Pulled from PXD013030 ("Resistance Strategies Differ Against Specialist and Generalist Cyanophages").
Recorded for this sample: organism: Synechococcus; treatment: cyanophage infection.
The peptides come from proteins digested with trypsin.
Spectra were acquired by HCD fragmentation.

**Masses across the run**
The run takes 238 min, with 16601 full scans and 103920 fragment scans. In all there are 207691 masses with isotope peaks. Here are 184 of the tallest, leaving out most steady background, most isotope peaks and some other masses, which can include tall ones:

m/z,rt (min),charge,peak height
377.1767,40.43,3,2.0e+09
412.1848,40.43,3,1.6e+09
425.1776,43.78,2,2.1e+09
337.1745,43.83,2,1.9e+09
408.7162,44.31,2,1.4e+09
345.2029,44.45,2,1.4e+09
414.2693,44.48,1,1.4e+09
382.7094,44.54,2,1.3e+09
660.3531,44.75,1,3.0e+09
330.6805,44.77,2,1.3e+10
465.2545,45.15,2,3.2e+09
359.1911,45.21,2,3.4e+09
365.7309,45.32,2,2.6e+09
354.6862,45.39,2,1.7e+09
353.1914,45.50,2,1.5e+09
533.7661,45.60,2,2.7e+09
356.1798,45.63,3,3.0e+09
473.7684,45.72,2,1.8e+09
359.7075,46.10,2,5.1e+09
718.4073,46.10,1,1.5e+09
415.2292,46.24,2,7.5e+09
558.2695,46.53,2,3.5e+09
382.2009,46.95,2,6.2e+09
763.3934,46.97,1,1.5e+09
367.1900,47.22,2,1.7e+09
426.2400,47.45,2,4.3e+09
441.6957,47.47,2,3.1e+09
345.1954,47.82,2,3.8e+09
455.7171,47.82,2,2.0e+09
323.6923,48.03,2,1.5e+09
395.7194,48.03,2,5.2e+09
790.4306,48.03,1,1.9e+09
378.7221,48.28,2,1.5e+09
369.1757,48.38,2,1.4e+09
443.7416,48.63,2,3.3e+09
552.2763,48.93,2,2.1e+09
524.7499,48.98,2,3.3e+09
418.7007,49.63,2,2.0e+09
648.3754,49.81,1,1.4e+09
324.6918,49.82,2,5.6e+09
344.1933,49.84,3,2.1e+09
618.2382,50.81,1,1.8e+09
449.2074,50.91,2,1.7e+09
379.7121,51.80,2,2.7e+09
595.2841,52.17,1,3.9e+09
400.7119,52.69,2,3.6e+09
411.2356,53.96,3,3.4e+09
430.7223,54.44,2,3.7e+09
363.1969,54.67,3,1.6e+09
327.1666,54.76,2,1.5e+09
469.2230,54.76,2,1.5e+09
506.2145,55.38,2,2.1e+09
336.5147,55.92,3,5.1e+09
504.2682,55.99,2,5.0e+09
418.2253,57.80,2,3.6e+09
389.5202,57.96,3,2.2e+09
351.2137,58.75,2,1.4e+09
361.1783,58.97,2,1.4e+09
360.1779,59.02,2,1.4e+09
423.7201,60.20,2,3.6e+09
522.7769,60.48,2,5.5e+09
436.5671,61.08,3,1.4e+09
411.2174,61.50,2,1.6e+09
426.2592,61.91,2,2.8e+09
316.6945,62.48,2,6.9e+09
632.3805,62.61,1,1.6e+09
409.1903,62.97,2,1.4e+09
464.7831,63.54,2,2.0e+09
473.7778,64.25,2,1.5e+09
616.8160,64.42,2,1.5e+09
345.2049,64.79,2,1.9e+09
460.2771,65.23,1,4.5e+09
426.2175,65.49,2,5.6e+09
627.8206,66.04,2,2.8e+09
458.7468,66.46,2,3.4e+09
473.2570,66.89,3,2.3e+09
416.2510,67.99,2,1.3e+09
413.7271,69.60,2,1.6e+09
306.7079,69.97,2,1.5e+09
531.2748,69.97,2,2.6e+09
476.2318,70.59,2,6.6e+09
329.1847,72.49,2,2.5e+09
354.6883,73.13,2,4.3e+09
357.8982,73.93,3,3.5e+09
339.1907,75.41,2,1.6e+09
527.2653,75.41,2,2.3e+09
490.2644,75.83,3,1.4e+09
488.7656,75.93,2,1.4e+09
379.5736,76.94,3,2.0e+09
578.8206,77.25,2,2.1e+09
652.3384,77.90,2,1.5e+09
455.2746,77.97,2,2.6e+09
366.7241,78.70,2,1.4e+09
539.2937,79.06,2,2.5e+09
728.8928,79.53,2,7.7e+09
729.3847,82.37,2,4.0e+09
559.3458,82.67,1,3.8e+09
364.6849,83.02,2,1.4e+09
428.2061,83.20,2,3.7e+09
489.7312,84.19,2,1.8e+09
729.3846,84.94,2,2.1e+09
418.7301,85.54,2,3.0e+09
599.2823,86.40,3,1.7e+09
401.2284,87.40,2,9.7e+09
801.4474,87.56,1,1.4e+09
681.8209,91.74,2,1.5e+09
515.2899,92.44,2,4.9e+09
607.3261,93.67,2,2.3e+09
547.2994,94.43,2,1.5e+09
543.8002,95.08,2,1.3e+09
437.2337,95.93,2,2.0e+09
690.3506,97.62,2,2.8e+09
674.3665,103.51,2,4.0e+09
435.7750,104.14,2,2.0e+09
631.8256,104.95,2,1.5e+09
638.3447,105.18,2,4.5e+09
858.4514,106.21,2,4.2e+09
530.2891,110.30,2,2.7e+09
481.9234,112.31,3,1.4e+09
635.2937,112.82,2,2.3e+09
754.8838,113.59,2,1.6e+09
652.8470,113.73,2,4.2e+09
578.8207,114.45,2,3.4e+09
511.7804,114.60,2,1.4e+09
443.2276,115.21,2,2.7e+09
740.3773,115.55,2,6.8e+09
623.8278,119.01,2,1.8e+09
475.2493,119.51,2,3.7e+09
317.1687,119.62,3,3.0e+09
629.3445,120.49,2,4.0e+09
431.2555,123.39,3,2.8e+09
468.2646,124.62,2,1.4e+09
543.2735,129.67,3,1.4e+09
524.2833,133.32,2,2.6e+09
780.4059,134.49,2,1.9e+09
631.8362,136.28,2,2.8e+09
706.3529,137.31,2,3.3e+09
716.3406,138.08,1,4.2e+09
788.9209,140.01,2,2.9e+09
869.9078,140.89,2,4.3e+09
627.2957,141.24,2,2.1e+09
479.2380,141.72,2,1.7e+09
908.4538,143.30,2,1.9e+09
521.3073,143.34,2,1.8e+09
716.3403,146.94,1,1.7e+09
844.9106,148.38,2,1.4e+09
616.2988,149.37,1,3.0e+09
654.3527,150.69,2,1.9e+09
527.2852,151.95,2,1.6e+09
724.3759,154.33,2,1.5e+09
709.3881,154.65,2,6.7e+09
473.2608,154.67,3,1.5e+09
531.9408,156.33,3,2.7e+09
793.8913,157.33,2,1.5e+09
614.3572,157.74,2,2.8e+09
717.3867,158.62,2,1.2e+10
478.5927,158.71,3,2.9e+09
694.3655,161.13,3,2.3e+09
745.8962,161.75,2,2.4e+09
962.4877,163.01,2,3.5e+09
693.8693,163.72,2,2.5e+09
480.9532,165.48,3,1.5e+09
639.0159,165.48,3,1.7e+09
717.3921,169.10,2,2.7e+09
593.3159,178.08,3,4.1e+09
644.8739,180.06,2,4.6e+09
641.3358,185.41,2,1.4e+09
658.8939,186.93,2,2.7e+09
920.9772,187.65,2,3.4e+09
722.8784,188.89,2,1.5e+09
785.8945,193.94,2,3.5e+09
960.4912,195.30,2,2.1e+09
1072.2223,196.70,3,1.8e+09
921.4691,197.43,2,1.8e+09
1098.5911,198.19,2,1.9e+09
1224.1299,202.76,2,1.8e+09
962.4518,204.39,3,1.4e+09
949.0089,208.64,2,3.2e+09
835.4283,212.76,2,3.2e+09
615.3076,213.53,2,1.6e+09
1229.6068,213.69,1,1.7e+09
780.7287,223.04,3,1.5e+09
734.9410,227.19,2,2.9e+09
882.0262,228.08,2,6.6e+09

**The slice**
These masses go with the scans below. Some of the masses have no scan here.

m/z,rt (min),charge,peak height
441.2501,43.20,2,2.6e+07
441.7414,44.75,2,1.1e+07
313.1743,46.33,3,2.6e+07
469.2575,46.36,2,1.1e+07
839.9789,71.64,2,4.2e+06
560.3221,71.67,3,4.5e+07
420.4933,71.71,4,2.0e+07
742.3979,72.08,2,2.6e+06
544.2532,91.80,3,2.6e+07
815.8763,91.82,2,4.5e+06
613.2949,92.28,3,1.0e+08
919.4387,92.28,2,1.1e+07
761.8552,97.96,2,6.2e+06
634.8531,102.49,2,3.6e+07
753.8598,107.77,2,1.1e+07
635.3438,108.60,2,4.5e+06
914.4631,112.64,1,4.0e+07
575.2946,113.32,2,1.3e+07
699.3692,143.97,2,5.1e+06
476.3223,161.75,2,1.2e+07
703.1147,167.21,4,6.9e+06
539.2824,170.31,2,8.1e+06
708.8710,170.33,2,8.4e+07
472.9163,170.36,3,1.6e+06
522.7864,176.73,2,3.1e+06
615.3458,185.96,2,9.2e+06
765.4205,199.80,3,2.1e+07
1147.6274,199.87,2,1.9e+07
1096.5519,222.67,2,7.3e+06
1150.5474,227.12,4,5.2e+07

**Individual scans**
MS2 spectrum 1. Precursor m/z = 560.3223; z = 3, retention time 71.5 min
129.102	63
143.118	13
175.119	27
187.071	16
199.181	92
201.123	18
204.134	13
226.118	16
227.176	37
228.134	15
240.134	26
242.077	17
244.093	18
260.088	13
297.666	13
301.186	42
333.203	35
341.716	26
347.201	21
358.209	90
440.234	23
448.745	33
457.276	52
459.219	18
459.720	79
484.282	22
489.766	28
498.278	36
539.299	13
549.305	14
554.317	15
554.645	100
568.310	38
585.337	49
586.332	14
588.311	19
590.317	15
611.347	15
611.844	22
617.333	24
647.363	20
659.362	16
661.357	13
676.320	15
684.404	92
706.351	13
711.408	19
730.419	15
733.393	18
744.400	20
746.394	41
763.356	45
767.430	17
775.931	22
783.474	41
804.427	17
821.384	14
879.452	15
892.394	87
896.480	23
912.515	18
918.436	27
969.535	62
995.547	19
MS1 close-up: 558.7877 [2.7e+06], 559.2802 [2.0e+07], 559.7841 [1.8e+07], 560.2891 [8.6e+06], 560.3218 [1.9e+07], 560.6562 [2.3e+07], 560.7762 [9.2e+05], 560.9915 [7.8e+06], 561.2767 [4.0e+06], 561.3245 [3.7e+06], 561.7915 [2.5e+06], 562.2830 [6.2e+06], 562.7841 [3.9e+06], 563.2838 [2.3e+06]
Matched peaks: y2 +GK (204.13); y3 +P (301.19); y4 +G (358.21); y5 +V (457.28); y6 +Q (585.34); y7 +V (684.40); y8 +V (783.47); y9 +E (912.52); y10 +G (969.54); y13 2+ +PQV (647.36); y14 2+ +K (711.41); y15 2+ +E (775.93); b5 (611.35); b8 +VGE (896.48); b8 2+ (448.75); b9 +V (995.55); b9 2+ (498.28); b11 2+ +VQ (611.84); y1-H2O (129.10); y6-NH3 (568.31); y12-NH3 2+ (590.32); b2-H2O (240.13); b5-NH3 2+ (297.67); b6-NH3 2+ (347.20); b8-NH3 (879.45); b8-NH3 2+ (440.23); b9-NH3 2+ (489.77); b10-NH3 2+ (539.30); prec-H2O 3+ (554.32); prec-NH3 3+ (554.65); internal GE (187.07); internal PQ (226.12); internal QV (228.13)
Proposed sequence: KEKPQVGEVVQVGPGK
Chance of being right: 99%

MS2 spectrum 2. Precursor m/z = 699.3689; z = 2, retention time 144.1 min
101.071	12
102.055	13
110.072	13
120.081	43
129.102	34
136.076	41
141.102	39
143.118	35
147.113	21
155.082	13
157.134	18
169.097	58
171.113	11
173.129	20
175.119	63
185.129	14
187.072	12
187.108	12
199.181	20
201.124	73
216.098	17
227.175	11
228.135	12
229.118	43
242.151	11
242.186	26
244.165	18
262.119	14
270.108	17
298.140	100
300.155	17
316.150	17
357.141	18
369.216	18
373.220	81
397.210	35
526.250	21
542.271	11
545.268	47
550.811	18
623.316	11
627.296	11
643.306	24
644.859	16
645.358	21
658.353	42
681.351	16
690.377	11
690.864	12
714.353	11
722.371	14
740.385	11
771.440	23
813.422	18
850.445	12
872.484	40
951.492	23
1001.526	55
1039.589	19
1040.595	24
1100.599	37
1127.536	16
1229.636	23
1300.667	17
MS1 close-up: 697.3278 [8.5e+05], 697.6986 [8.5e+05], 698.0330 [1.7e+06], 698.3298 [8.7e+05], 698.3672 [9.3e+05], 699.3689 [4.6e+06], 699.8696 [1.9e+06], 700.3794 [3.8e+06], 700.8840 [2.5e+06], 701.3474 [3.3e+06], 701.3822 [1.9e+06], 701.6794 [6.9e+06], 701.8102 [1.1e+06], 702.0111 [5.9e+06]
Matched peaks: y1 +R (175.12); y3 +PT (373.22); y5 +GD (545.27); y6 +L (658.35); y7 +L (771.44); y8 +T (872.48); y9 +E (1001.53); y10 +V (1100.60); y11 +E (1229.64); y12 +A (1300.67); b2 +PA (169.10); b3 +E (298.14); b4 +V (397.21); b5 +E (526.25); b6 +T (627.30); b7 +L (740.39); b7-H2O (722.37); a2 (141.10); a4 (369.22); internal LG-CO (143.12); internal LG (171.11); internal LL-CO (199.18); internal EV-CO (201.12); internal LL (227.18); internal EV (229.12); internal GDP (270.11); internal AEV (300.16); Imm-E (102.06)
Proposed sequence: PAEVETLLGDPTR
Chance of being right: 99%

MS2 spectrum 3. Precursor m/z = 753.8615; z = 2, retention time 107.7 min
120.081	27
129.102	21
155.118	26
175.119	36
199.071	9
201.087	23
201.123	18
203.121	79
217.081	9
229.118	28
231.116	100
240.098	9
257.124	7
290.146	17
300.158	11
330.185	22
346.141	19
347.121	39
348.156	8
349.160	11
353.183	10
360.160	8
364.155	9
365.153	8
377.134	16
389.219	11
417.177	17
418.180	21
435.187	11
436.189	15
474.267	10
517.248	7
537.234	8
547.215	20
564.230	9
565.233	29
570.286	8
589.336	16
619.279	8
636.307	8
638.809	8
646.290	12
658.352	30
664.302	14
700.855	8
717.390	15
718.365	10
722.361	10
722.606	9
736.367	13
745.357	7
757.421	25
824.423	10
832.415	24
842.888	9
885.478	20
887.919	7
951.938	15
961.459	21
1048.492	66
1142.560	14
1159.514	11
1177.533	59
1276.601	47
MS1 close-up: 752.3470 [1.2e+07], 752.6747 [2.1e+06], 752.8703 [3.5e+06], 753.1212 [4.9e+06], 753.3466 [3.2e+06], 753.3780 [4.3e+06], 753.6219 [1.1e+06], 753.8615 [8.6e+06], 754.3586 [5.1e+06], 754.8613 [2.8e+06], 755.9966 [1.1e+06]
Matched peaks: y1 +R (175.12); y2 +D (290.15); y3 +V (389.22); y5 +SL (589.34); y6 +Q (717.39); y7 +D (832.42); y8 +E (961.46); y9 +S (1048.49); y10 +E (1177.53); y11 +V (1276.60); y11 2+ (638.81); b2 +VM (231.12); b3 +V (330.19); y10-H2O (1159.51); a2 (203.12); internal ES-H2O (199.07); internal SL (201.12); internal ES (217.08); internal VE (229.12); internal MVE (360.16)
Proposed sequence: VMVESEDQSLVDR
Chance of being right: 99%

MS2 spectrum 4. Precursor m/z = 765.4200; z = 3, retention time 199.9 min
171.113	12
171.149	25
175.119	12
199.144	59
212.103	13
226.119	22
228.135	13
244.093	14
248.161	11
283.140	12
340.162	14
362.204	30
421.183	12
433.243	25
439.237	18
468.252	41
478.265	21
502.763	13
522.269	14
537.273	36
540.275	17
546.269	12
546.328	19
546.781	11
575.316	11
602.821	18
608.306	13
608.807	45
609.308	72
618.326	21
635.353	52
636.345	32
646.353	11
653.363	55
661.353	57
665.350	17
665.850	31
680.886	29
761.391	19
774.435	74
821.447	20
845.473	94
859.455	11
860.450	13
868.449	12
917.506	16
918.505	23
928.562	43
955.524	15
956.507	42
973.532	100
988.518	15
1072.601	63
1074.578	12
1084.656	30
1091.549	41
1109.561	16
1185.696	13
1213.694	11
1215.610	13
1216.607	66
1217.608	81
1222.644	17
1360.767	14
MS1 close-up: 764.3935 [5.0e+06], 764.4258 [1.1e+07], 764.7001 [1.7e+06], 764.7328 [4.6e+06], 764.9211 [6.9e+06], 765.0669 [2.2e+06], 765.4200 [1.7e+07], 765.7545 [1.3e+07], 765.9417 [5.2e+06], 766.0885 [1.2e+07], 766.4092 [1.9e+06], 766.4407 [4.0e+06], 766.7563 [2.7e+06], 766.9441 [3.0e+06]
Matched peaks: y2 +TK (248.16); y4 +GG (362.20); y5 +A (433.24); y6 +L (546.33); y7 +D (661.35); y8 +I (774.44); y9 +A (845.47); y10 +Q (973.53); y11 +V (1072.60); y12 +L (1185.70); y17 2+ (821.45); b2 +NP (212.10); b4 +GA (340.16); b6 +VT (540.28); b7 +L (653.36); b12 (1109.56); b13 +L (1222.64); y10-H2O (955.52); y10-NH3 (956.51); y10-H2O 2+ (478.27); b6-H2O (522.27); b7-H2O (635.35); b12-H2O (1091.55); internal AV (171.11); internal PQ (226.12); internal VQ (228.14); internal PQG (283.14)
Proposed sequence: NPGAVTLPQGSSLVQAIDLAGGTK
Chance of being right: 98%

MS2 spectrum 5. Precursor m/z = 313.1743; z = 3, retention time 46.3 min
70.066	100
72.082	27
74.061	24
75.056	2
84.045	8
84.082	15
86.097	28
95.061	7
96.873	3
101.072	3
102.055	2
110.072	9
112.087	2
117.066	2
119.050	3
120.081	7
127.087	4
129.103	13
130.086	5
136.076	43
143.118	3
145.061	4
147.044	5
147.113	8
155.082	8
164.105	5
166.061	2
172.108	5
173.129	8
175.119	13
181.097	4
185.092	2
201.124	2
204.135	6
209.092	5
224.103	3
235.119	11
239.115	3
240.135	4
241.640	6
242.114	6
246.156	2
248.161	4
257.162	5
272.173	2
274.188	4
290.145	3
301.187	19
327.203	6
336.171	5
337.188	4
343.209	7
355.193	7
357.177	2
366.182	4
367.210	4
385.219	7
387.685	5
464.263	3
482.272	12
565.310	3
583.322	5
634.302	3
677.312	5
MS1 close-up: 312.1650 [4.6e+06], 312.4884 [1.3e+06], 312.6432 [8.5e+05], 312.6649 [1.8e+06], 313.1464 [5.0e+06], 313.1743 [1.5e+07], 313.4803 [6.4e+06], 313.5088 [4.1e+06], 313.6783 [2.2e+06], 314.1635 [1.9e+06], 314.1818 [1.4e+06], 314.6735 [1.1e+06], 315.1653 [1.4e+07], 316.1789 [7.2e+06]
Matched peaks: y1 +K (147.11); y1 2+ (74.06); y2 +T (248.16); y3 +H (385.22); y4 +P (482.27); y4 2+ (241.64); y5 +T (583.32); b2 +PG (155.08); b3 +S (242.11); y1-H2O (129.10); y1-NH3 (130.09); y3-H2O (367.21); y4-H2O (464.26); y5-H2O (565.31); b3-H2O (224.10); b4-H2O (337.19); a2 (127.09); internal GS-CO (117.07); internal GS (145.06); internal SI-CO (173.13); internal SI (201.12); internal PH (235.12); internal HT (239.12); Imm-P (70.07); Imm-K-NH3 (84.08); Imm-L/I (86.10); Imm-H (110.07)
Proposed sequence: PGSITPHTK
Chance of being right: 99%

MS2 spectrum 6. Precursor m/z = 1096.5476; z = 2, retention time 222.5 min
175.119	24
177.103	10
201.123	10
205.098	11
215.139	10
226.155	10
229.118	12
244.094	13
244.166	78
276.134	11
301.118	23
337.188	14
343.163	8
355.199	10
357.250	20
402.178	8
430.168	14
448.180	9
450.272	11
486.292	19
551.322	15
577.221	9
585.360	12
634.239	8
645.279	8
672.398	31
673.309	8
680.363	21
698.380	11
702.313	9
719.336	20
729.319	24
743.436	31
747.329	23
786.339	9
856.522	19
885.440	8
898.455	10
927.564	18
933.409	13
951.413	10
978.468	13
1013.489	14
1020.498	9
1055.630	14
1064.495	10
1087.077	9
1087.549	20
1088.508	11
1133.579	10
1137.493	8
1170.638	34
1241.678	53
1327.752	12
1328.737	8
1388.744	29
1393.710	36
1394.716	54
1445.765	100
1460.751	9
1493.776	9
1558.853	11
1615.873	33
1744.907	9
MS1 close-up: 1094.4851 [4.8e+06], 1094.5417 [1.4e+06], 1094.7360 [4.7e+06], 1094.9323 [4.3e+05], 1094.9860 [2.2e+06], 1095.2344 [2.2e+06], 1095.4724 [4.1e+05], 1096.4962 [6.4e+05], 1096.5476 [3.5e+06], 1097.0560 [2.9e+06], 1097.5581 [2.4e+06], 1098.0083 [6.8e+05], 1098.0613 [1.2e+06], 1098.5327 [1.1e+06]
Matched peaks: y2 +PK (244.17); y3 +L (357.25); y4 +E (486.29); y5 +V (585.36); y6 +S (672.40); y7 +A (743.44); y8 +L (856.52); y9 +A (927.56); y10 +Q (1055.63); y11 +D (1170.64); y12 +A (1241.68); y13 +F (1388.74); y14 +G (1445.77); y15 +L (1558.85); y16 +G (1615.87); y17 +E (1744.91); b2 +GF (205.10); b3 +A (276.13); b5 +GD (448.18); b6 +E (577.22); b7 +G (634.24); b8 +L (747.33); b10 +GF (951.41); b12 +AD (1137.49); y2-H2O (226.16); b5-H2O (430.17); b8-H2O (729.32); b9-H2O (786.34); b10-H2O (933.41); a2 (177.10); a8 (719.34); prec-H2O 2+ (1087.55); internal VE-CO (201.12); internal VE (229.12); internal DQ (244.09)
Proposed sequence: GFAGDEGLGFADQALASVELPK
Chance of being right: 99%

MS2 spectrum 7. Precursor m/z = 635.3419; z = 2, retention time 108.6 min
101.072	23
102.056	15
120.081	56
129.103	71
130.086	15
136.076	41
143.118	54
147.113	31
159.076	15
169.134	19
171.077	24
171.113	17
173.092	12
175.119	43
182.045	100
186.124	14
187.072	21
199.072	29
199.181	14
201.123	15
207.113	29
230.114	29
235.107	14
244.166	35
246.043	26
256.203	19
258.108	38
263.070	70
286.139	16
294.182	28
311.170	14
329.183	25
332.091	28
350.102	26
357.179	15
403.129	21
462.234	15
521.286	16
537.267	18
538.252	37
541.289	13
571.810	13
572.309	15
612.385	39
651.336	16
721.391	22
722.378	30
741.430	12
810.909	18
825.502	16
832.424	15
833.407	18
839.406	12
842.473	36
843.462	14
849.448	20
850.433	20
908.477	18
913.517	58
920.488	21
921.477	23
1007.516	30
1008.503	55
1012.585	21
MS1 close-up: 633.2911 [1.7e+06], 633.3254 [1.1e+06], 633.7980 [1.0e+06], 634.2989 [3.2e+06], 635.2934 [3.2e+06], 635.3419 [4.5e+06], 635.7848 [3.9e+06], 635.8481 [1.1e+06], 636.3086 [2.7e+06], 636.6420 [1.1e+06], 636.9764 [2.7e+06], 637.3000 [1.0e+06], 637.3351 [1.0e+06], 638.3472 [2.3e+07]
Matched peaks: y1 +R (175.12); y5 (612.39); y6 +E (741.43); y7 +T (842.47); y8 +A (913.52); y9 +V (1012.59); b2 +AN[Deamidated] (187.07); b3 +A (258.11); b4 +V (357.18); b9-H2O (850.43); a2 (159.08); a3 (230.11); a4 (329.18); internal N[Deamidated]AV (286.14); Imm-E (102.06)
Proposed sequence: AN[Deamidated]AVATEPILNR
Chance of being right: 98%

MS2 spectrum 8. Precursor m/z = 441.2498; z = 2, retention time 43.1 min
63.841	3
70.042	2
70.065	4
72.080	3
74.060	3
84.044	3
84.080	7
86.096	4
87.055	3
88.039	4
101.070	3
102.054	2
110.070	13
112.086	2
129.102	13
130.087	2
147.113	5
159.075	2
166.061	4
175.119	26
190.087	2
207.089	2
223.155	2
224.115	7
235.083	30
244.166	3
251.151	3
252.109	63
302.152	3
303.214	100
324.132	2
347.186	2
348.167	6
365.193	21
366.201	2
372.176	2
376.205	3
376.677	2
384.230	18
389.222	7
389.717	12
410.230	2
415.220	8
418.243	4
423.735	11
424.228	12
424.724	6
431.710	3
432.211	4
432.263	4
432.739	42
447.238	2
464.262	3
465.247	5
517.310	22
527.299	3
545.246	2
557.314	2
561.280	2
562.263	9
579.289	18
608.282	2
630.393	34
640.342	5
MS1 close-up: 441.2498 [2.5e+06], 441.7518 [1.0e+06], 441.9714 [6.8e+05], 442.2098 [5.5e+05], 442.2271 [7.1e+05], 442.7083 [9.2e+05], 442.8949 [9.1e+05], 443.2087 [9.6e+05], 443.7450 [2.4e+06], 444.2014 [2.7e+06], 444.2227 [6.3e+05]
Matched peaks: y1 +R (175.12); y2 +K (303.21); y3 +D (418.24); y4 +V (517.31); y5 +I (630.39); y6 2+ +H (384.23); b2 +NH (252.11); b3 +I (365.19); b4 +V (464.26); b5 +D (579.29); b2-NH3 (235.08); b3-H2O (347.19); b3-NH3 (348.17); b4-NH3 (447.24); b5-H2O (561.28); b5-NH3 (562.26); a1 (87.06); a2 (224.12); prec-NH3 2+ (432.74); internal HI-CO (223.16); internal HI (251.15); internal HIVD (465.25); Imm-V (72.08); Imm-K-NH3 (84.08); Imm-L/I (86.10); Imm-D (88.04); Imm-H (110.07); Imm-R-NH3 (112.09)
Proposed sequence: NHIVDKR
Chance of being right: 99%

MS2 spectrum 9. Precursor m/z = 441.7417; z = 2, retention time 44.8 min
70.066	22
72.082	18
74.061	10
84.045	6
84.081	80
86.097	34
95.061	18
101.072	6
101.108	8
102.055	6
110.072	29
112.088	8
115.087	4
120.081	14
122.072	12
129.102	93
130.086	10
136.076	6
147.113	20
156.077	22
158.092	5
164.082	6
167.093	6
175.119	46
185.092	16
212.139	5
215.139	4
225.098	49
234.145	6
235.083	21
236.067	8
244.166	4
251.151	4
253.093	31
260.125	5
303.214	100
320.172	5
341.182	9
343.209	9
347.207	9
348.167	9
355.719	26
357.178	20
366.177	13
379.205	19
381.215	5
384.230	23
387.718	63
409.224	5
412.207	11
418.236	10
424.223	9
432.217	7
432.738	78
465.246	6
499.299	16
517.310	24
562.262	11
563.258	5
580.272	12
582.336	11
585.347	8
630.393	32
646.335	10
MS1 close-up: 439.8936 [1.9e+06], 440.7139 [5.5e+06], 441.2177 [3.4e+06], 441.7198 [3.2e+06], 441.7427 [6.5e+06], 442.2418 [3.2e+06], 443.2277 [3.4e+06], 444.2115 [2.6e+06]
Compared with scan 8, this peptide measures about 0.98 Da heavier. Shared peaks include that scan's y1, y2, y4, y5 and y6 2+. Moved by the same mass: scan 8's b2 to 253.09, b3 to 366.18, b4 to 465.25, b5 to 580.27.
Matched peaks: y1 +R (175.12); y2 +K (303.21); y4 +VD (517.31); y5 +I (630.39); y6 2+ +H (384.23); b2 +N[Deamidated]H (253.09); b3 +I (366.18); b4 +V (465.25); b5 +D (580.27); y1-NH3 (158.09); y4-H2O (499.30); b2-H2O (235.08); b2-NH3 (236.07); b3-H2O (348.17); b5-H2O (562.26); a2 (225.10); prec-H2O 2+ (432.74); internal HI (251.15); Imm-V (72.08); Imm-K-NH3 (84.08); Imm-L/I (86.10); Imm-K (101.11); Imm-H (110.07); Imm-R-NH3 (112.09)
Proposed sequence: N[Deamidated]HIVDKR
Chance of being right: 99%

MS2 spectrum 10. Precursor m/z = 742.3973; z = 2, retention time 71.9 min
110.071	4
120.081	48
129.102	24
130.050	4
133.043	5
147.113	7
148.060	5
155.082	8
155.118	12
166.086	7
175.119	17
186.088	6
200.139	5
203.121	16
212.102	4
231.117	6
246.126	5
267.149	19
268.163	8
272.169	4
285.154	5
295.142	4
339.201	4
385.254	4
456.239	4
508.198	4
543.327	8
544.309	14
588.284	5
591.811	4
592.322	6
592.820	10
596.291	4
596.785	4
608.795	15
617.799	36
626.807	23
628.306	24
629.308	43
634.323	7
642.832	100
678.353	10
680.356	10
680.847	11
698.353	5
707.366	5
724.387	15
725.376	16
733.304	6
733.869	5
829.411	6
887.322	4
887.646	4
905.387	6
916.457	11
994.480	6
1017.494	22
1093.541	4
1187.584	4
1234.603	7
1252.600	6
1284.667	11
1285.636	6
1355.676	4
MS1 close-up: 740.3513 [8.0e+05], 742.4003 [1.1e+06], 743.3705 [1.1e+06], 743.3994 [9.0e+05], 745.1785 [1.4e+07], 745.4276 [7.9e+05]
Matched peaks: y1 +R (175.12); y3 +PL (385.25); y5 +SA (543.33); y8 +GND (829.41); y9 +S (916.46); y10 +T (1017.49); y12 +GI (1187.58); y13 +P (1284.67); y13 2+ (642.83); y14 +A (1355.68); y14 2+ (678.35); b2 +KA (200.14); y13-NH3 2+ (634.32); prec-NH3 2+ (733.87); internal PGI (268.16); internal APGI (339.20)
Proposed sequence: KAPGITSGNDSAPLR
Chance of being right: 99%

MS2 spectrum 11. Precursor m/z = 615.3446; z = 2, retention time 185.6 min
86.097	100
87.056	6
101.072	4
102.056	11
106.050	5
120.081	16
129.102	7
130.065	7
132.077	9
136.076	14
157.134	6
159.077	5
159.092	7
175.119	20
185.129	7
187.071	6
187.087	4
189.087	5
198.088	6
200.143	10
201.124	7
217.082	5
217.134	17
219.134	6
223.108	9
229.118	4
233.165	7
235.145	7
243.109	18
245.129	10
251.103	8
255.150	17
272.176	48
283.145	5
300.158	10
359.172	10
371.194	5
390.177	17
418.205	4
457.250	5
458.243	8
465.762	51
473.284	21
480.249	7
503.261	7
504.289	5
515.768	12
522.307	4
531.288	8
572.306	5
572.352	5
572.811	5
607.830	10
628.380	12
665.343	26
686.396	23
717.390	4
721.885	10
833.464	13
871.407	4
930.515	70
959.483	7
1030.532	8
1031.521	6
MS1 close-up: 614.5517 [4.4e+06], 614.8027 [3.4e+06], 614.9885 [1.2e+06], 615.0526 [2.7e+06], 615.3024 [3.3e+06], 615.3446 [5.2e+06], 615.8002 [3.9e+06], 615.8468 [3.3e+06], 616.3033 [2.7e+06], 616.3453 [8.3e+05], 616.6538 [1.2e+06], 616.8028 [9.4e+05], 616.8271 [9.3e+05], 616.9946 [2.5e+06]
Matched peaks: y1 +R (175.12); y5 (473.28); y6 +V (572.35); y7 +N (686.40); y8 +F (833.46); y9 +P (930.52); y9 2+ (465.76); y10 2+ +L (522.31); y9-NH3 2+ (457.25); a2 (272.18); internal PF-CO (217.13); internal PF (245.13); internal PFN (359.17); internal PFNV (458.24); Imm-L/I (86.10); Imm-N (87.06); Imm-F (120.08); Imm-W (159.09)
Proposed sequence: WLPFNVGAVAR
Chance of being right: 99%

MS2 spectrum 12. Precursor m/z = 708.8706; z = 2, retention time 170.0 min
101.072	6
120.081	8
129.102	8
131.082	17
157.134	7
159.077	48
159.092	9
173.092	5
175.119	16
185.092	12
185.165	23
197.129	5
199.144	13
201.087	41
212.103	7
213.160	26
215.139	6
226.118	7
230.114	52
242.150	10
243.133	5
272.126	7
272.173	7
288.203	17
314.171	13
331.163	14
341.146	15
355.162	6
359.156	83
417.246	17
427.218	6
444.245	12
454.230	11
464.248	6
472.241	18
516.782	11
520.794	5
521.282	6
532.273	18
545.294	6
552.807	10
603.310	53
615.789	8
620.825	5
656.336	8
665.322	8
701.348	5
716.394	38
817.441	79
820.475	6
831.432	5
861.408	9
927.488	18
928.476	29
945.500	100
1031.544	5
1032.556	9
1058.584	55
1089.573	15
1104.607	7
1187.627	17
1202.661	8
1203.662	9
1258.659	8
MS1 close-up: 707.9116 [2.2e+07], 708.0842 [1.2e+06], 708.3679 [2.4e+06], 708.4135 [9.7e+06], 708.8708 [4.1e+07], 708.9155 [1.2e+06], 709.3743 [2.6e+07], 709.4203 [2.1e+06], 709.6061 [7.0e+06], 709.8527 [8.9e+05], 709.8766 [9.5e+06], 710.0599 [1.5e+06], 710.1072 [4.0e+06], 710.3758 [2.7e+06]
Matched peaks: y1 +R (175.12); y2 +L (288.20); y3 +E (417.25); y4 +D (532.27); y5 +A (603.31); y6 +L (716.39); y7 +T (817.44); y8 +Q (945.50); y9 +I (1058.58); y10 +E (1187.63); y11 +A (1258.66); b2 +SA (159.08); b3 +A (230.11); b4 +E (359.16); b5 +I (472.24); b7 +QT (701.35); y8-H2O (927.49); y8-NH3 (928.48); y8-H2O 2+ (464.25); y9-H2O 2+ (520.79); y9-NH3 2+ (521.28); y11-H2O 2+ (620.83); b3-H2O (212.10); b4-H2O (341.15); b5-H2O (454.23); a2 (131.08); a4 (331.16); a5 (444.25); internal AE-CO (173.09); internal TL-H2O (197.13); internal AE (201.09); internal TL (215.14); internal IQ (242.15); internal EI (243.13); internal AAE (272.13); internal AEI (314.17); Imm-Q (101.07)
Proposed sequence: SAAEIQTLADELR
Chance of being right: 99%

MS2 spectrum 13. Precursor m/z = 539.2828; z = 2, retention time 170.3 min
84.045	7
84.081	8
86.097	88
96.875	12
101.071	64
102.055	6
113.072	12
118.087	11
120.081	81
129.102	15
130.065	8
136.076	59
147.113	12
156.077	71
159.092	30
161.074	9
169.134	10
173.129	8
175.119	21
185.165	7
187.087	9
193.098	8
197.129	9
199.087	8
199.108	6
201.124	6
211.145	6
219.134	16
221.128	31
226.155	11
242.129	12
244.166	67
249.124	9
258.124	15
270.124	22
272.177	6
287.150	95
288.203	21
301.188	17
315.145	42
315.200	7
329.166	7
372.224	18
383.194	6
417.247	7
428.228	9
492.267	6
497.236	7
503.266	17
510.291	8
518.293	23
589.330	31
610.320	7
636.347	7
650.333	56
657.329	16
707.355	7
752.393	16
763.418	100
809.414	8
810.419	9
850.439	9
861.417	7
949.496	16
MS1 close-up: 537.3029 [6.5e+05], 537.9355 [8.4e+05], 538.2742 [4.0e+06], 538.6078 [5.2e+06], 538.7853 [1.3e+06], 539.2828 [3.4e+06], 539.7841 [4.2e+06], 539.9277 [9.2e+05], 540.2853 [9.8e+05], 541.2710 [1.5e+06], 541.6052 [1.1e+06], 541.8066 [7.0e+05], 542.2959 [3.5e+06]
Matched peaks: y1 +K (147.11); y2 +P (244.17); y3 +A (315.20); y4 +G (372.22); y5 +M (503.27); y6 +F (650.33); y7 +L (763.42); y8 +W (949.50); b2 +[Carbamidomethyl]-AW (315.15); b3 +L (428.23); y1-H2O (129.10); y2-H2O (226.16); a1 (101.07); a2 (287.15); Imm-K-NH3 (84.08); Imm-L/I (86.10); Imm-F (120.08); Imm-W (159.09)
Proposed sequence: [Carbamidomethyl]-AWLFMGAPK
Chance of being right: 85%

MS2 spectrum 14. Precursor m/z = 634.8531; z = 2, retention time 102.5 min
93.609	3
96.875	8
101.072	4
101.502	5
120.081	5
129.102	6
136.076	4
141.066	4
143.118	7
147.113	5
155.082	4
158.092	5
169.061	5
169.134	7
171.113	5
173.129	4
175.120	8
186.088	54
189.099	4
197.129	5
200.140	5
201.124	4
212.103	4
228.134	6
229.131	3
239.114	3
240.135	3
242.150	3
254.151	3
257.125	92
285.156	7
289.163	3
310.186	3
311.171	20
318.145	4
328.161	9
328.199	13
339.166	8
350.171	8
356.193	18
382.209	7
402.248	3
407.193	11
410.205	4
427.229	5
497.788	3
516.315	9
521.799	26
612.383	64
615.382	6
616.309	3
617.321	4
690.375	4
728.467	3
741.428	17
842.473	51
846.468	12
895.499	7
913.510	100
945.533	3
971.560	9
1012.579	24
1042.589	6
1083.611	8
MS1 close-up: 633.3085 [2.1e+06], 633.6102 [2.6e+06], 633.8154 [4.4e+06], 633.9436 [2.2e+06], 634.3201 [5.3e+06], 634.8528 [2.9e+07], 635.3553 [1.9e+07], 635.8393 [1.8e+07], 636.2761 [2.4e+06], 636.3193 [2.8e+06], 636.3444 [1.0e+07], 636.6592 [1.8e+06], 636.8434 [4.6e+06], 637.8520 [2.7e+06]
Against scan 7, the neutral mass is about 0.98 Da lighter. The peaks in common include scan 7's y1, y5, y6, y7, y8 and y9. Moved by the same mass: that scan's b2 to 186.09, b3 to 257.13, b4 to 356.19.
Matched peaks: y1 +R (175.12); y2 +N (289.16); y3 +L (402.25); y5 +PI (612.38); y6 +E (741.43); y7 +T (842.47); y8 +A (913.51); y9 +V (1012.58); y10 +A (1083.61); b2 +AN (186.09); b3 +A (257.13); b4 +V (356.19); b5 +A (427.23); y8-H2O (895.50); y9-H2O 2+ (497.79); b2-NH3 (169.06); b3-H2O (239.11); b4-NH3 (339.17); b5-NH3 (410.21); a2 (158.09); a3 (229.13); a4 (328.20); internal AV-CO (143.12); internal AV (171.11); internal AVA (242.15); internal NAV (285.16)
Proposed sequence: ANAVATEPILNR
Chance of being right: 99%
Likely co-fragmented peptide: GGIPVGVGQGTTVK (2+, m/z 635.36): y1 (147.11); b3 (228.13); y7 (690.38); y9 (846.47); y10 (945.53); y11 (1042.59)

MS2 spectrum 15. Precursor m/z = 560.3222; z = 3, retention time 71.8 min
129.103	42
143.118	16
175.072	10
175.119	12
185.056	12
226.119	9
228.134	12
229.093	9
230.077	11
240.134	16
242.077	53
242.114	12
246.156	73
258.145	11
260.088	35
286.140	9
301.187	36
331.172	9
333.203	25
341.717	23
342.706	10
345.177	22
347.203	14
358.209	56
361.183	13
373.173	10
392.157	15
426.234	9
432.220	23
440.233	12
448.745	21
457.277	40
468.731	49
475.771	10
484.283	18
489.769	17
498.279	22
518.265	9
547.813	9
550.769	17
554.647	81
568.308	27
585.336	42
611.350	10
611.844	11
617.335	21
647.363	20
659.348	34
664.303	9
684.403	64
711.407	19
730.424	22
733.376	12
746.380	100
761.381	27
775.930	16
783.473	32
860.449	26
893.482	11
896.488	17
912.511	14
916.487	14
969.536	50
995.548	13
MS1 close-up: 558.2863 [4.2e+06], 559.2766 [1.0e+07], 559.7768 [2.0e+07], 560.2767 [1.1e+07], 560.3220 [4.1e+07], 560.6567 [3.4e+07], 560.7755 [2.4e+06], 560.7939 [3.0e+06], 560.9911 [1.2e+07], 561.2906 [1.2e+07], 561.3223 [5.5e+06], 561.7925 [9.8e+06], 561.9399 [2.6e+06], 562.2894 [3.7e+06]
Same precursor as scan 1 and at about the same time. The peaks in common include that scan's y6, y7, y8, y9, y10, y13 2+, y14 2+ and y15 2+.
Matched peaks: y3 +PGK (301.19); y4 +G (358.21); y5 +V (457.28); y6 +Q (585.34); y7 +V (684.40); y7 2+ (342.71); y8 +V (783.47); y9 +E (912.51); y10 +G (969.54); y13 2+ +PQV (647.36); y14 2+ +K (711.41); y15 2+ +E (775.93); b2 +KE (258.15); b5 +KPQ (611.35); b8 +VGE (896.49); b8 2+ (448.75); b9 +V (995.55); b9 2+ (498.28); b10 2+ +V (547.81); b11 2+ +Q (611.84); y1-H2O (129.10); y6-NH3 (568.31); b2-H2O (240.13); b6-NH3 2+ (347.20); b8-NH3 2+ (440.23); b9-NH3 2+ (489.77); prec-NH3 3+ (554.65); internal PQ (226.12); internal QV (228.13); internal VGE (286.14)
Proposed sequence: KEKPQVGEVVQVGPGK
Chance of being right: 99%

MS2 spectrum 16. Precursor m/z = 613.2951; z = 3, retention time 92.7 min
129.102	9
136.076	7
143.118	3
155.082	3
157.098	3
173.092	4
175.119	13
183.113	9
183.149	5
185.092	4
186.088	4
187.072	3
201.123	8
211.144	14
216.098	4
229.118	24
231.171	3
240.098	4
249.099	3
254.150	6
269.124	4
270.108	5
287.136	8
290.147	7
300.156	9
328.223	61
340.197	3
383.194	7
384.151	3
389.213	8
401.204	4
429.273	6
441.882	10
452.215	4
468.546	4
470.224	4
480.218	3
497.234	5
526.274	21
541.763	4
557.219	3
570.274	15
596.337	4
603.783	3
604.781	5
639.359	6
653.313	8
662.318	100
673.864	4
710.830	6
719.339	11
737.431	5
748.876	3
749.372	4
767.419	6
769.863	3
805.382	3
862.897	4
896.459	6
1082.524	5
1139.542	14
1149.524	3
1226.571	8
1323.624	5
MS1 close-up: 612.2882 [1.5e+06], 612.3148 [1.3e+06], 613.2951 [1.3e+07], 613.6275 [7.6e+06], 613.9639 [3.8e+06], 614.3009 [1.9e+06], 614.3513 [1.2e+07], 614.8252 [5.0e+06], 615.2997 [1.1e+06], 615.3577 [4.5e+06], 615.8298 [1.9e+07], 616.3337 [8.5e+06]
Matched peaks: y1 +R (175.12); y2 +D (290.15); y3 +V (389.21); y4 +H (526.27); y5 +I (639.36); y6 +Q (767.42); y7 +E (896.46); y9 +GE (1082.52); y9 2+ (541.76); y10 +G (1139.54); y10 2+ (570.27); y11 +S (1226.57); y12 +P (1323.62); y12 2+ (662.32); y13 2+ +N (719.34); y14 2+ +T (769.86); y15 2+ +A (805.38); y16 2+ +D (862.90); b2 +LD (229.12); b3 +A (300.16); b4 +T (401.20); y11-H2O 2+ (604.78); y12-H2O 2+ (653.31); y13-NH3 2+ (710.83); b4-H2O (383.19); b5-H2O (497.23); a2 (201.12); internal AT-H2O (155.08); internal PS-CO (157.10); internal AT (173.09); internal PS (185.09); internal DA (187.07); internal TN (216.10); internal ATN-H2O (269.12); internal ATN (287.14); internal PSGGEE (557.22)
Proposed sequence: LDATNPSGGEEQIHVDR
Chance of being right: 99%

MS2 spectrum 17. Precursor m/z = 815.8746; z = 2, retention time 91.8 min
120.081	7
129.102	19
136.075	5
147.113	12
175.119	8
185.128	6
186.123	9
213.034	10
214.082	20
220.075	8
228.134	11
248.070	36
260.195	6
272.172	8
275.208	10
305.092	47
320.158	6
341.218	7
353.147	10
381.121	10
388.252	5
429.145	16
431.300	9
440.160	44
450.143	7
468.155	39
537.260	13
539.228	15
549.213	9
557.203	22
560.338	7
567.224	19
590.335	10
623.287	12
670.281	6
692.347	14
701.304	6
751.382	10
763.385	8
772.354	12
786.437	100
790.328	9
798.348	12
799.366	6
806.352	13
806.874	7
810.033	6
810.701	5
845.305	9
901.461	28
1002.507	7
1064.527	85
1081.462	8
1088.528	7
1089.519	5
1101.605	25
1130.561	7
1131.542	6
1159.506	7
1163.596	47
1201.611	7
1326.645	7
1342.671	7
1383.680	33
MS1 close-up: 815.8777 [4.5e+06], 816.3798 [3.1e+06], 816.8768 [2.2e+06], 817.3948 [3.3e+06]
Matched peaks: y1 +K (147.11); y2 +K (275.21); y4 +GV (431.30); y5 +E (560.34); y7 +PE (786.44); y8 +D (901.46); y9 +Y (1064.53); y10 +V (1163.60); y12 +GY (1383.68); y12 2+ (692.35); y13 2+ +C[Carbamidomethyl] (772.35); b2 +SC[Carbamidomethyl] (248.07); b3 +G (305.09); b4 +Y (468.16); b5 +V (567.22); y1-H2O (129.10); b4-H2O (450.14); b5-H2O (549.21); a2 (220.08); a4 (440.16); a5 (539.23); prec-H2O 2+ (806.87); internal GYV (320.16); internal C[Carbamidomethyl]GY (381.12); Imm-Y (136.08)
Proposed sequence: SC[Carbamidomethyl]GYVYDPEEGVKK
Chance of being right: 99%

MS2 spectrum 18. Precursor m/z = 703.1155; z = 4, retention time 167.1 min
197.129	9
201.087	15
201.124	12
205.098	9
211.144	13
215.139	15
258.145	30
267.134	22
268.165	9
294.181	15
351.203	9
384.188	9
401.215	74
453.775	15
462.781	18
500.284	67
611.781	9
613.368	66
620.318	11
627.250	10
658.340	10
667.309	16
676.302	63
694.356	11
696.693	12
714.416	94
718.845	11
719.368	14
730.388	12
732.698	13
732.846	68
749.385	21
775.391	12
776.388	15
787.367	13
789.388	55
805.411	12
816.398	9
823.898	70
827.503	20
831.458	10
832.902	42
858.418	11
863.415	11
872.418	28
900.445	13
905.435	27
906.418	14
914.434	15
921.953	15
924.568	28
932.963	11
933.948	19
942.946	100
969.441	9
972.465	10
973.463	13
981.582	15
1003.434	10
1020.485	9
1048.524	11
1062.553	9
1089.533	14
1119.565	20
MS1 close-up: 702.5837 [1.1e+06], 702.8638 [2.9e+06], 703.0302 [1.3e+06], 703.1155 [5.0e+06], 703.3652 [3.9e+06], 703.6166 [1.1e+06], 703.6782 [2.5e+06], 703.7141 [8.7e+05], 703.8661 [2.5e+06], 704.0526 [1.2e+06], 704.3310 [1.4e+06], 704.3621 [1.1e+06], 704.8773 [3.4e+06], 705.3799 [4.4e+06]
Matched peaks: y3 +PER (401.22); y4 +V (500.28); y5 +L (613.37); y6 +T (714.42); y7 +L (827.50); y8 2+ +P (462.78); y9 +G (981.58); b12 2+ (611.78); b13 2+ +E (676.30); b14 2+ +I (732.85); b15 2+ +L (789.39); b16 2+ +S (832.90); b17 2+ +Y (914.43); b18 2+ +G (942.95); b21 3+ +PLT (732.70); y3-NH3 (384.19); y8-H2O 2+ (453.78); b16-H2O 2+ (823.90); b17-H2O 2+ (905.44); b18-H2O 2+ (933.95); b21-H2O 2+ (1089.53); internal PV (197.13); internal LS (201.12); internal PL (211.14); internal LT (215.14); internal APV (268.17)
Proposed sequence: SDRAPVGSSNHNEILSYGPLTLVPER with an M+1 precursor
Chance of being right: 90%

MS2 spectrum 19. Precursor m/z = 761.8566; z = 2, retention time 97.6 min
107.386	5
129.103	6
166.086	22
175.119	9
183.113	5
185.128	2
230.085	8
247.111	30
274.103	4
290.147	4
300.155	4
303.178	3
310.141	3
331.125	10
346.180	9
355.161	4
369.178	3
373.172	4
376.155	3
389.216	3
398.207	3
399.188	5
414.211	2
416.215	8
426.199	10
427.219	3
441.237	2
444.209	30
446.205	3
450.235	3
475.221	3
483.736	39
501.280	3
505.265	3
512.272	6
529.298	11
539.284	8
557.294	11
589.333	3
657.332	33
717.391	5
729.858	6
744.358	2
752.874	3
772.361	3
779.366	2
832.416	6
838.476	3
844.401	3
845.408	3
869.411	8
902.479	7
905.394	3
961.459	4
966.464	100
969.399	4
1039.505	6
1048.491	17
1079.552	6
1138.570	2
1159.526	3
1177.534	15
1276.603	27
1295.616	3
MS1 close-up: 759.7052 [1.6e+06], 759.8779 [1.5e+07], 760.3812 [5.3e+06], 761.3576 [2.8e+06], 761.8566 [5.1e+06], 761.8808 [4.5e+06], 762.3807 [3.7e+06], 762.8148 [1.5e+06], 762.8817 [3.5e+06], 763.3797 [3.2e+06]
Relative to scan 3, this peptide measures about 15.99 Da heavier. Recurring here: that scan's y3, y5, y6, y7, y8, y9, y10 and y11. Moved by the same mass: scan 3's b2 to 247.11, b3 to 346.18.
Matched peaks: y1 +R (175.12); y2 +D (290.15); y3 +V (389.22); y5 +SL (589.33); y6 +Q (717.39); y7 +D (832.42); y8 +E (961.46); y9 +S (1048.49); y10 +E (1177.53); y11 +V (1276.60); b2 +VM[Oxidation] (247.11); b3 +V (346.18); b4 +E (475.22); y10-H2O (1159.53); b2-CH4SO (183.11); prec-CH4SO 2+ (729.86); internal DQS (331.13); internal M[Oxidation]VE (376.16)
Proposed sequence: VM[Oxidation]VESEDQSLVDR
Chance of being right: 99%
Likely co-fragmented peptide: IGSDALPPDPQEQR (2+, m/z 761.88): y2 (303.18); b4 (373.17); b5 (444.21); b6 (557.29); y5 (657.33); y6 (772.36); y7 (869.41); y8 (966.46); y9 (1079.55)

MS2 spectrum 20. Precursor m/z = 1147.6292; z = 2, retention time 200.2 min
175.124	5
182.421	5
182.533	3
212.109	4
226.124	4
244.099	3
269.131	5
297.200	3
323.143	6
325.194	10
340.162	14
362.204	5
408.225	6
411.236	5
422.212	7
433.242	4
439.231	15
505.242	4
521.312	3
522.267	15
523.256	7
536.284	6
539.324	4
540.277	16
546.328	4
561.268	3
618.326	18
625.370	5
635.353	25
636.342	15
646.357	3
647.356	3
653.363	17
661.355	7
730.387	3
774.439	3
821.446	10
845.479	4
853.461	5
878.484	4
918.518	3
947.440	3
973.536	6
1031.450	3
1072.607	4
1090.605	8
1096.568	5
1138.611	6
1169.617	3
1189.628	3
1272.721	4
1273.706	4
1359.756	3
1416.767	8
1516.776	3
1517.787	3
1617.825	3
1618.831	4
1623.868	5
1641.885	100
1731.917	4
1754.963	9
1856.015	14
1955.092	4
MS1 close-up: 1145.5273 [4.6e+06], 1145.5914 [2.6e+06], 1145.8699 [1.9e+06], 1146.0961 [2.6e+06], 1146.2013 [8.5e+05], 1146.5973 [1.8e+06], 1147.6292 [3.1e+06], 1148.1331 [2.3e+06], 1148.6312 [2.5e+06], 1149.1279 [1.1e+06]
Same neutral mass as scan 4, in a different charge state and at about the same time. Shared peaks include scan 4's y5, y6, y7, y8, y9, y10, y11 and y17 2+.
Matched peaks: y4 (362.20); y5 +A (433.24); y6 +L (546.33); y7 +D (661.36); y8 +I (774.44); y9 +A (845.48); y10 +Q (973.54); y11 +V (1072.61); y13 +SL (1272.72); y14 +S (1359.76); y15 +G (1416.77); y17 +PQ (1641.89); y17 2+ (821.45); y18 +L (1754.96); y19 +T (1856.02); y20 +V (1955.09); y23 2+ +PGA (1090.61); b4 (340.16); b5 +V (439.23); b6 +T (540.28); b7 +L (653.36); b9 +PQ (878.48); y17-H2O (1623.87); b6-H2O (522.27); b6-NH3 (523.26); b7-H2O (635.35); b7-NH3 (636.34); b18-NH3 (1731.92); a5 (411.24); a7 (625.37); prec-H2O 2+ (1138.61); internal PGAVTL (539.32)
Proposed sequence: NPGAVTLPQGSSLVQAIDLAGGTK
Chance of being right: 90%

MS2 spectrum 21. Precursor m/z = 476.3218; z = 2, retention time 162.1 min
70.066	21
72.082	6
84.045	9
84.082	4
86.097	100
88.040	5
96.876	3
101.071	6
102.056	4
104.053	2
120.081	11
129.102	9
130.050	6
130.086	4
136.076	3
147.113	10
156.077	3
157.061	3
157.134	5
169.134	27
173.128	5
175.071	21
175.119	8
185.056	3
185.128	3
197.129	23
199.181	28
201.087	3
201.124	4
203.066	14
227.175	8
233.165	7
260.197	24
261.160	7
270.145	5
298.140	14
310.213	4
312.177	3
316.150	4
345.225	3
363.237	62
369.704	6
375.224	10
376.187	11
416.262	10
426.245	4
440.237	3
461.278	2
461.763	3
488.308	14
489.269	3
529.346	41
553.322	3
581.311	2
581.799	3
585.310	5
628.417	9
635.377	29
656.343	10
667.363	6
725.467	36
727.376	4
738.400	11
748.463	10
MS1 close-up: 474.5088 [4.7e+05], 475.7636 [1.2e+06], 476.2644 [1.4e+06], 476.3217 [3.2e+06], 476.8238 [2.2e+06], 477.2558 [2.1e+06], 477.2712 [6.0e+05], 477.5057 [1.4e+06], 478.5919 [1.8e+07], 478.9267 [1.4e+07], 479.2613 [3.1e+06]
Matched peaks: y1 +R (175.12); y3 +AV (345.23); y4 +A (416.26); y5 +L (529.35); y6 +V (628.42); y7 +P (725.47); y7 2+ (363.24); b2 +LL (227.18); a2 (199.18); internal LA-CO (157.13); internal PV-CO (169.13); internal LA (185.13); internal PV (197.13); internal LPV (310.21); Imm-P (70.07); Imm-V (72.08); Imm-L/I (86.10)
Proposed sequence: LLPVLAAVR
Chance of being right: 99%
Likely co-fragmented peptide: DSLFIDIK (2+, m/z 475.76): y1 (147.11); b2 (203.07); y2 (260.20); b3 (316.15); y3 (375.22); y4 (488.31); y5 (635.38); y6 (748.46)

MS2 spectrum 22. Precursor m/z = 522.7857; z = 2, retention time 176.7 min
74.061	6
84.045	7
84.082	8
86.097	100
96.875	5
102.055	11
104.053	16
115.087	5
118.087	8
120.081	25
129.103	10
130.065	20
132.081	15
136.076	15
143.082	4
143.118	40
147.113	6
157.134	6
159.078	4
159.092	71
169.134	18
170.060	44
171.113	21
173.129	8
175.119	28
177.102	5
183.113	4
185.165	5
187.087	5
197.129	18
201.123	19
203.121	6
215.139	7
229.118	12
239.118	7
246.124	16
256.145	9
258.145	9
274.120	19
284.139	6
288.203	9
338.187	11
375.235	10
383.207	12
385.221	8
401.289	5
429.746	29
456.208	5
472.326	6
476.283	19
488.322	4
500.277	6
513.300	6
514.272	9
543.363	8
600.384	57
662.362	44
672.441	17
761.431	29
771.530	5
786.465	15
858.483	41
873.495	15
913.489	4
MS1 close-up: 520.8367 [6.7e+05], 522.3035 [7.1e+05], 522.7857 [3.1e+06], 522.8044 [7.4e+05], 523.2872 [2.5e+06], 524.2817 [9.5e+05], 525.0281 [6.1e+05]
Matched peaks: y1 +R (175.12); y2 +L (288.20); y3 +S (375.24); y4 +T (476.28); y5 +W (662.36); y6 +V (761.43); y7 +P (858.48); y7 2+ (429.75); b2 +WP (284.14); b3 +V (383.21); a2 (256.15); prec-NH3 2+ (514.27); internal PV-CO (169.13); internal SL-CO (173.13); internal SL-H2O (183.11); internal PV (197.13); internal SL (201.12); Imm-T (74.06); Imm-L/I (86.10); Imm-W (159.09)
Proposed sequence: WPVWTSLR
Chance of being right: 99%

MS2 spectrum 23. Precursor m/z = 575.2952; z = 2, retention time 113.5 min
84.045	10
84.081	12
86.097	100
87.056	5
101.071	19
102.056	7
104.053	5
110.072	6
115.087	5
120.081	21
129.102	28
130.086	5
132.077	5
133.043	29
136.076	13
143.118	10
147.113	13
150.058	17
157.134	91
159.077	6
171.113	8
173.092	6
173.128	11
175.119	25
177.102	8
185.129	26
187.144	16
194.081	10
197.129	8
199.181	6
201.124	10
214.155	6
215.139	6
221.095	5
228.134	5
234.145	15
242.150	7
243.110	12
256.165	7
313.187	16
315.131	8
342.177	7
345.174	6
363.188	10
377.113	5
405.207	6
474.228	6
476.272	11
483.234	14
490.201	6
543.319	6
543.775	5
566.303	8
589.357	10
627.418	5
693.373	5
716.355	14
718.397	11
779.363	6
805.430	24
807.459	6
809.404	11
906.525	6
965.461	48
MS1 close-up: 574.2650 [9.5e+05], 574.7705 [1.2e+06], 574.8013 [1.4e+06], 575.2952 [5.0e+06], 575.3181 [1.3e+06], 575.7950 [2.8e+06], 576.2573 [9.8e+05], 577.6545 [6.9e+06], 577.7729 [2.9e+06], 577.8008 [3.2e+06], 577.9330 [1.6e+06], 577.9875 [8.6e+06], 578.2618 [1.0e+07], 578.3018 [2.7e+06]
Matched peaks: y1 +K (147.11); y2 +S (234.15); y3 +E (363.19); y4 +L (476.27); y5 +L (589.36); y6 +E (718.40); y7 +S (805.43); y8 +C[Carbamidomethyl] (965.46); y8 2+ (483.23); b2 +AI (185.13); y1-H2O (129.10); y1-NH3 (130.09); y3-H2O (345.17); y8-H2O 2+ (474.23); a2 (157.13); internal C[Carbamidomethyl]SE (377.11); internal IC[Carbamidomethyl]SE (490.20); Imm-E-H2O (84.05); Imm-K-NH3 (84.08); Imm-L/I (86.10); Imm-E (102.06); Imm-C(cam) (133.04)
Proposed sequence: AIC[Carbamidomethyl]SELLESK
Chance of being right: 99%

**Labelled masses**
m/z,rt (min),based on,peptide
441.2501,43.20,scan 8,NHIVDKR
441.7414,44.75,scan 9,N[Deamidated]HIVDKR
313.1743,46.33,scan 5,PGSITPHTK
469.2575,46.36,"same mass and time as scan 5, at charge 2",PGSITPHTK
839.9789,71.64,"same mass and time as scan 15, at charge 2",KEKPQVGEVVQVGPGK
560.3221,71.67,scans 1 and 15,KEKPQVGEVVQVGPGK
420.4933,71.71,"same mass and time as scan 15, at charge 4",KEKPQVGEVVQVGPGK
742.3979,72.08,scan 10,KAPGITSGNDSAPLR
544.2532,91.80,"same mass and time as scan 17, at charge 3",SC[Carbamidomethyl]GYVYDPEEGVKK
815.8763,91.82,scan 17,SC[Carbamidomethyl]GYVYDPEEGVKK
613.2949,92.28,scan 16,LDATNPSGGEEQIHVDR
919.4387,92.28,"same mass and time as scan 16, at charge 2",LDATNPSGGEEQIHVDR
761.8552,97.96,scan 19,VM[Oxidation]VESEDQSLVDR
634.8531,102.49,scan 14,ANAVATEPILNR
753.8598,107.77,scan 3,VMVESEDQSLVDR
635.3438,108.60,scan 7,AN[Deamidated]AVATEPILNR
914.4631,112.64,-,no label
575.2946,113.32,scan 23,AIC[Carbamidomethyl]SELLESK
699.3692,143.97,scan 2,PAEVETLLGDPTR
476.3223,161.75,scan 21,LLPVLAAVR
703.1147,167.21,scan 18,SDRAPVGSSNHNEILSYGPLTLVPER with an M+1 precursor
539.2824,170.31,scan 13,[Carbamidomethyl]-AWLFMGAPK
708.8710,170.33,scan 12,SAAEIQTLADELR
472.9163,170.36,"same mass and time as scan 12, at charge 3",SAAEIQTLADELR
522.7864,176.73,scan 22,WPVWTSLR
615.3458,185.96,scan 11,WLPFNVGAVAR
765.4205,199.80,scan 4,NPGAVTLPQGSSLVQAIDLAGGTK
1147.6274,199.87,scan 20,NPGAVTLPQGSSLVQAIDLAGGTK
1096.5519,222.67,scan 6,GFAGDEGLGFADQALASVELPK
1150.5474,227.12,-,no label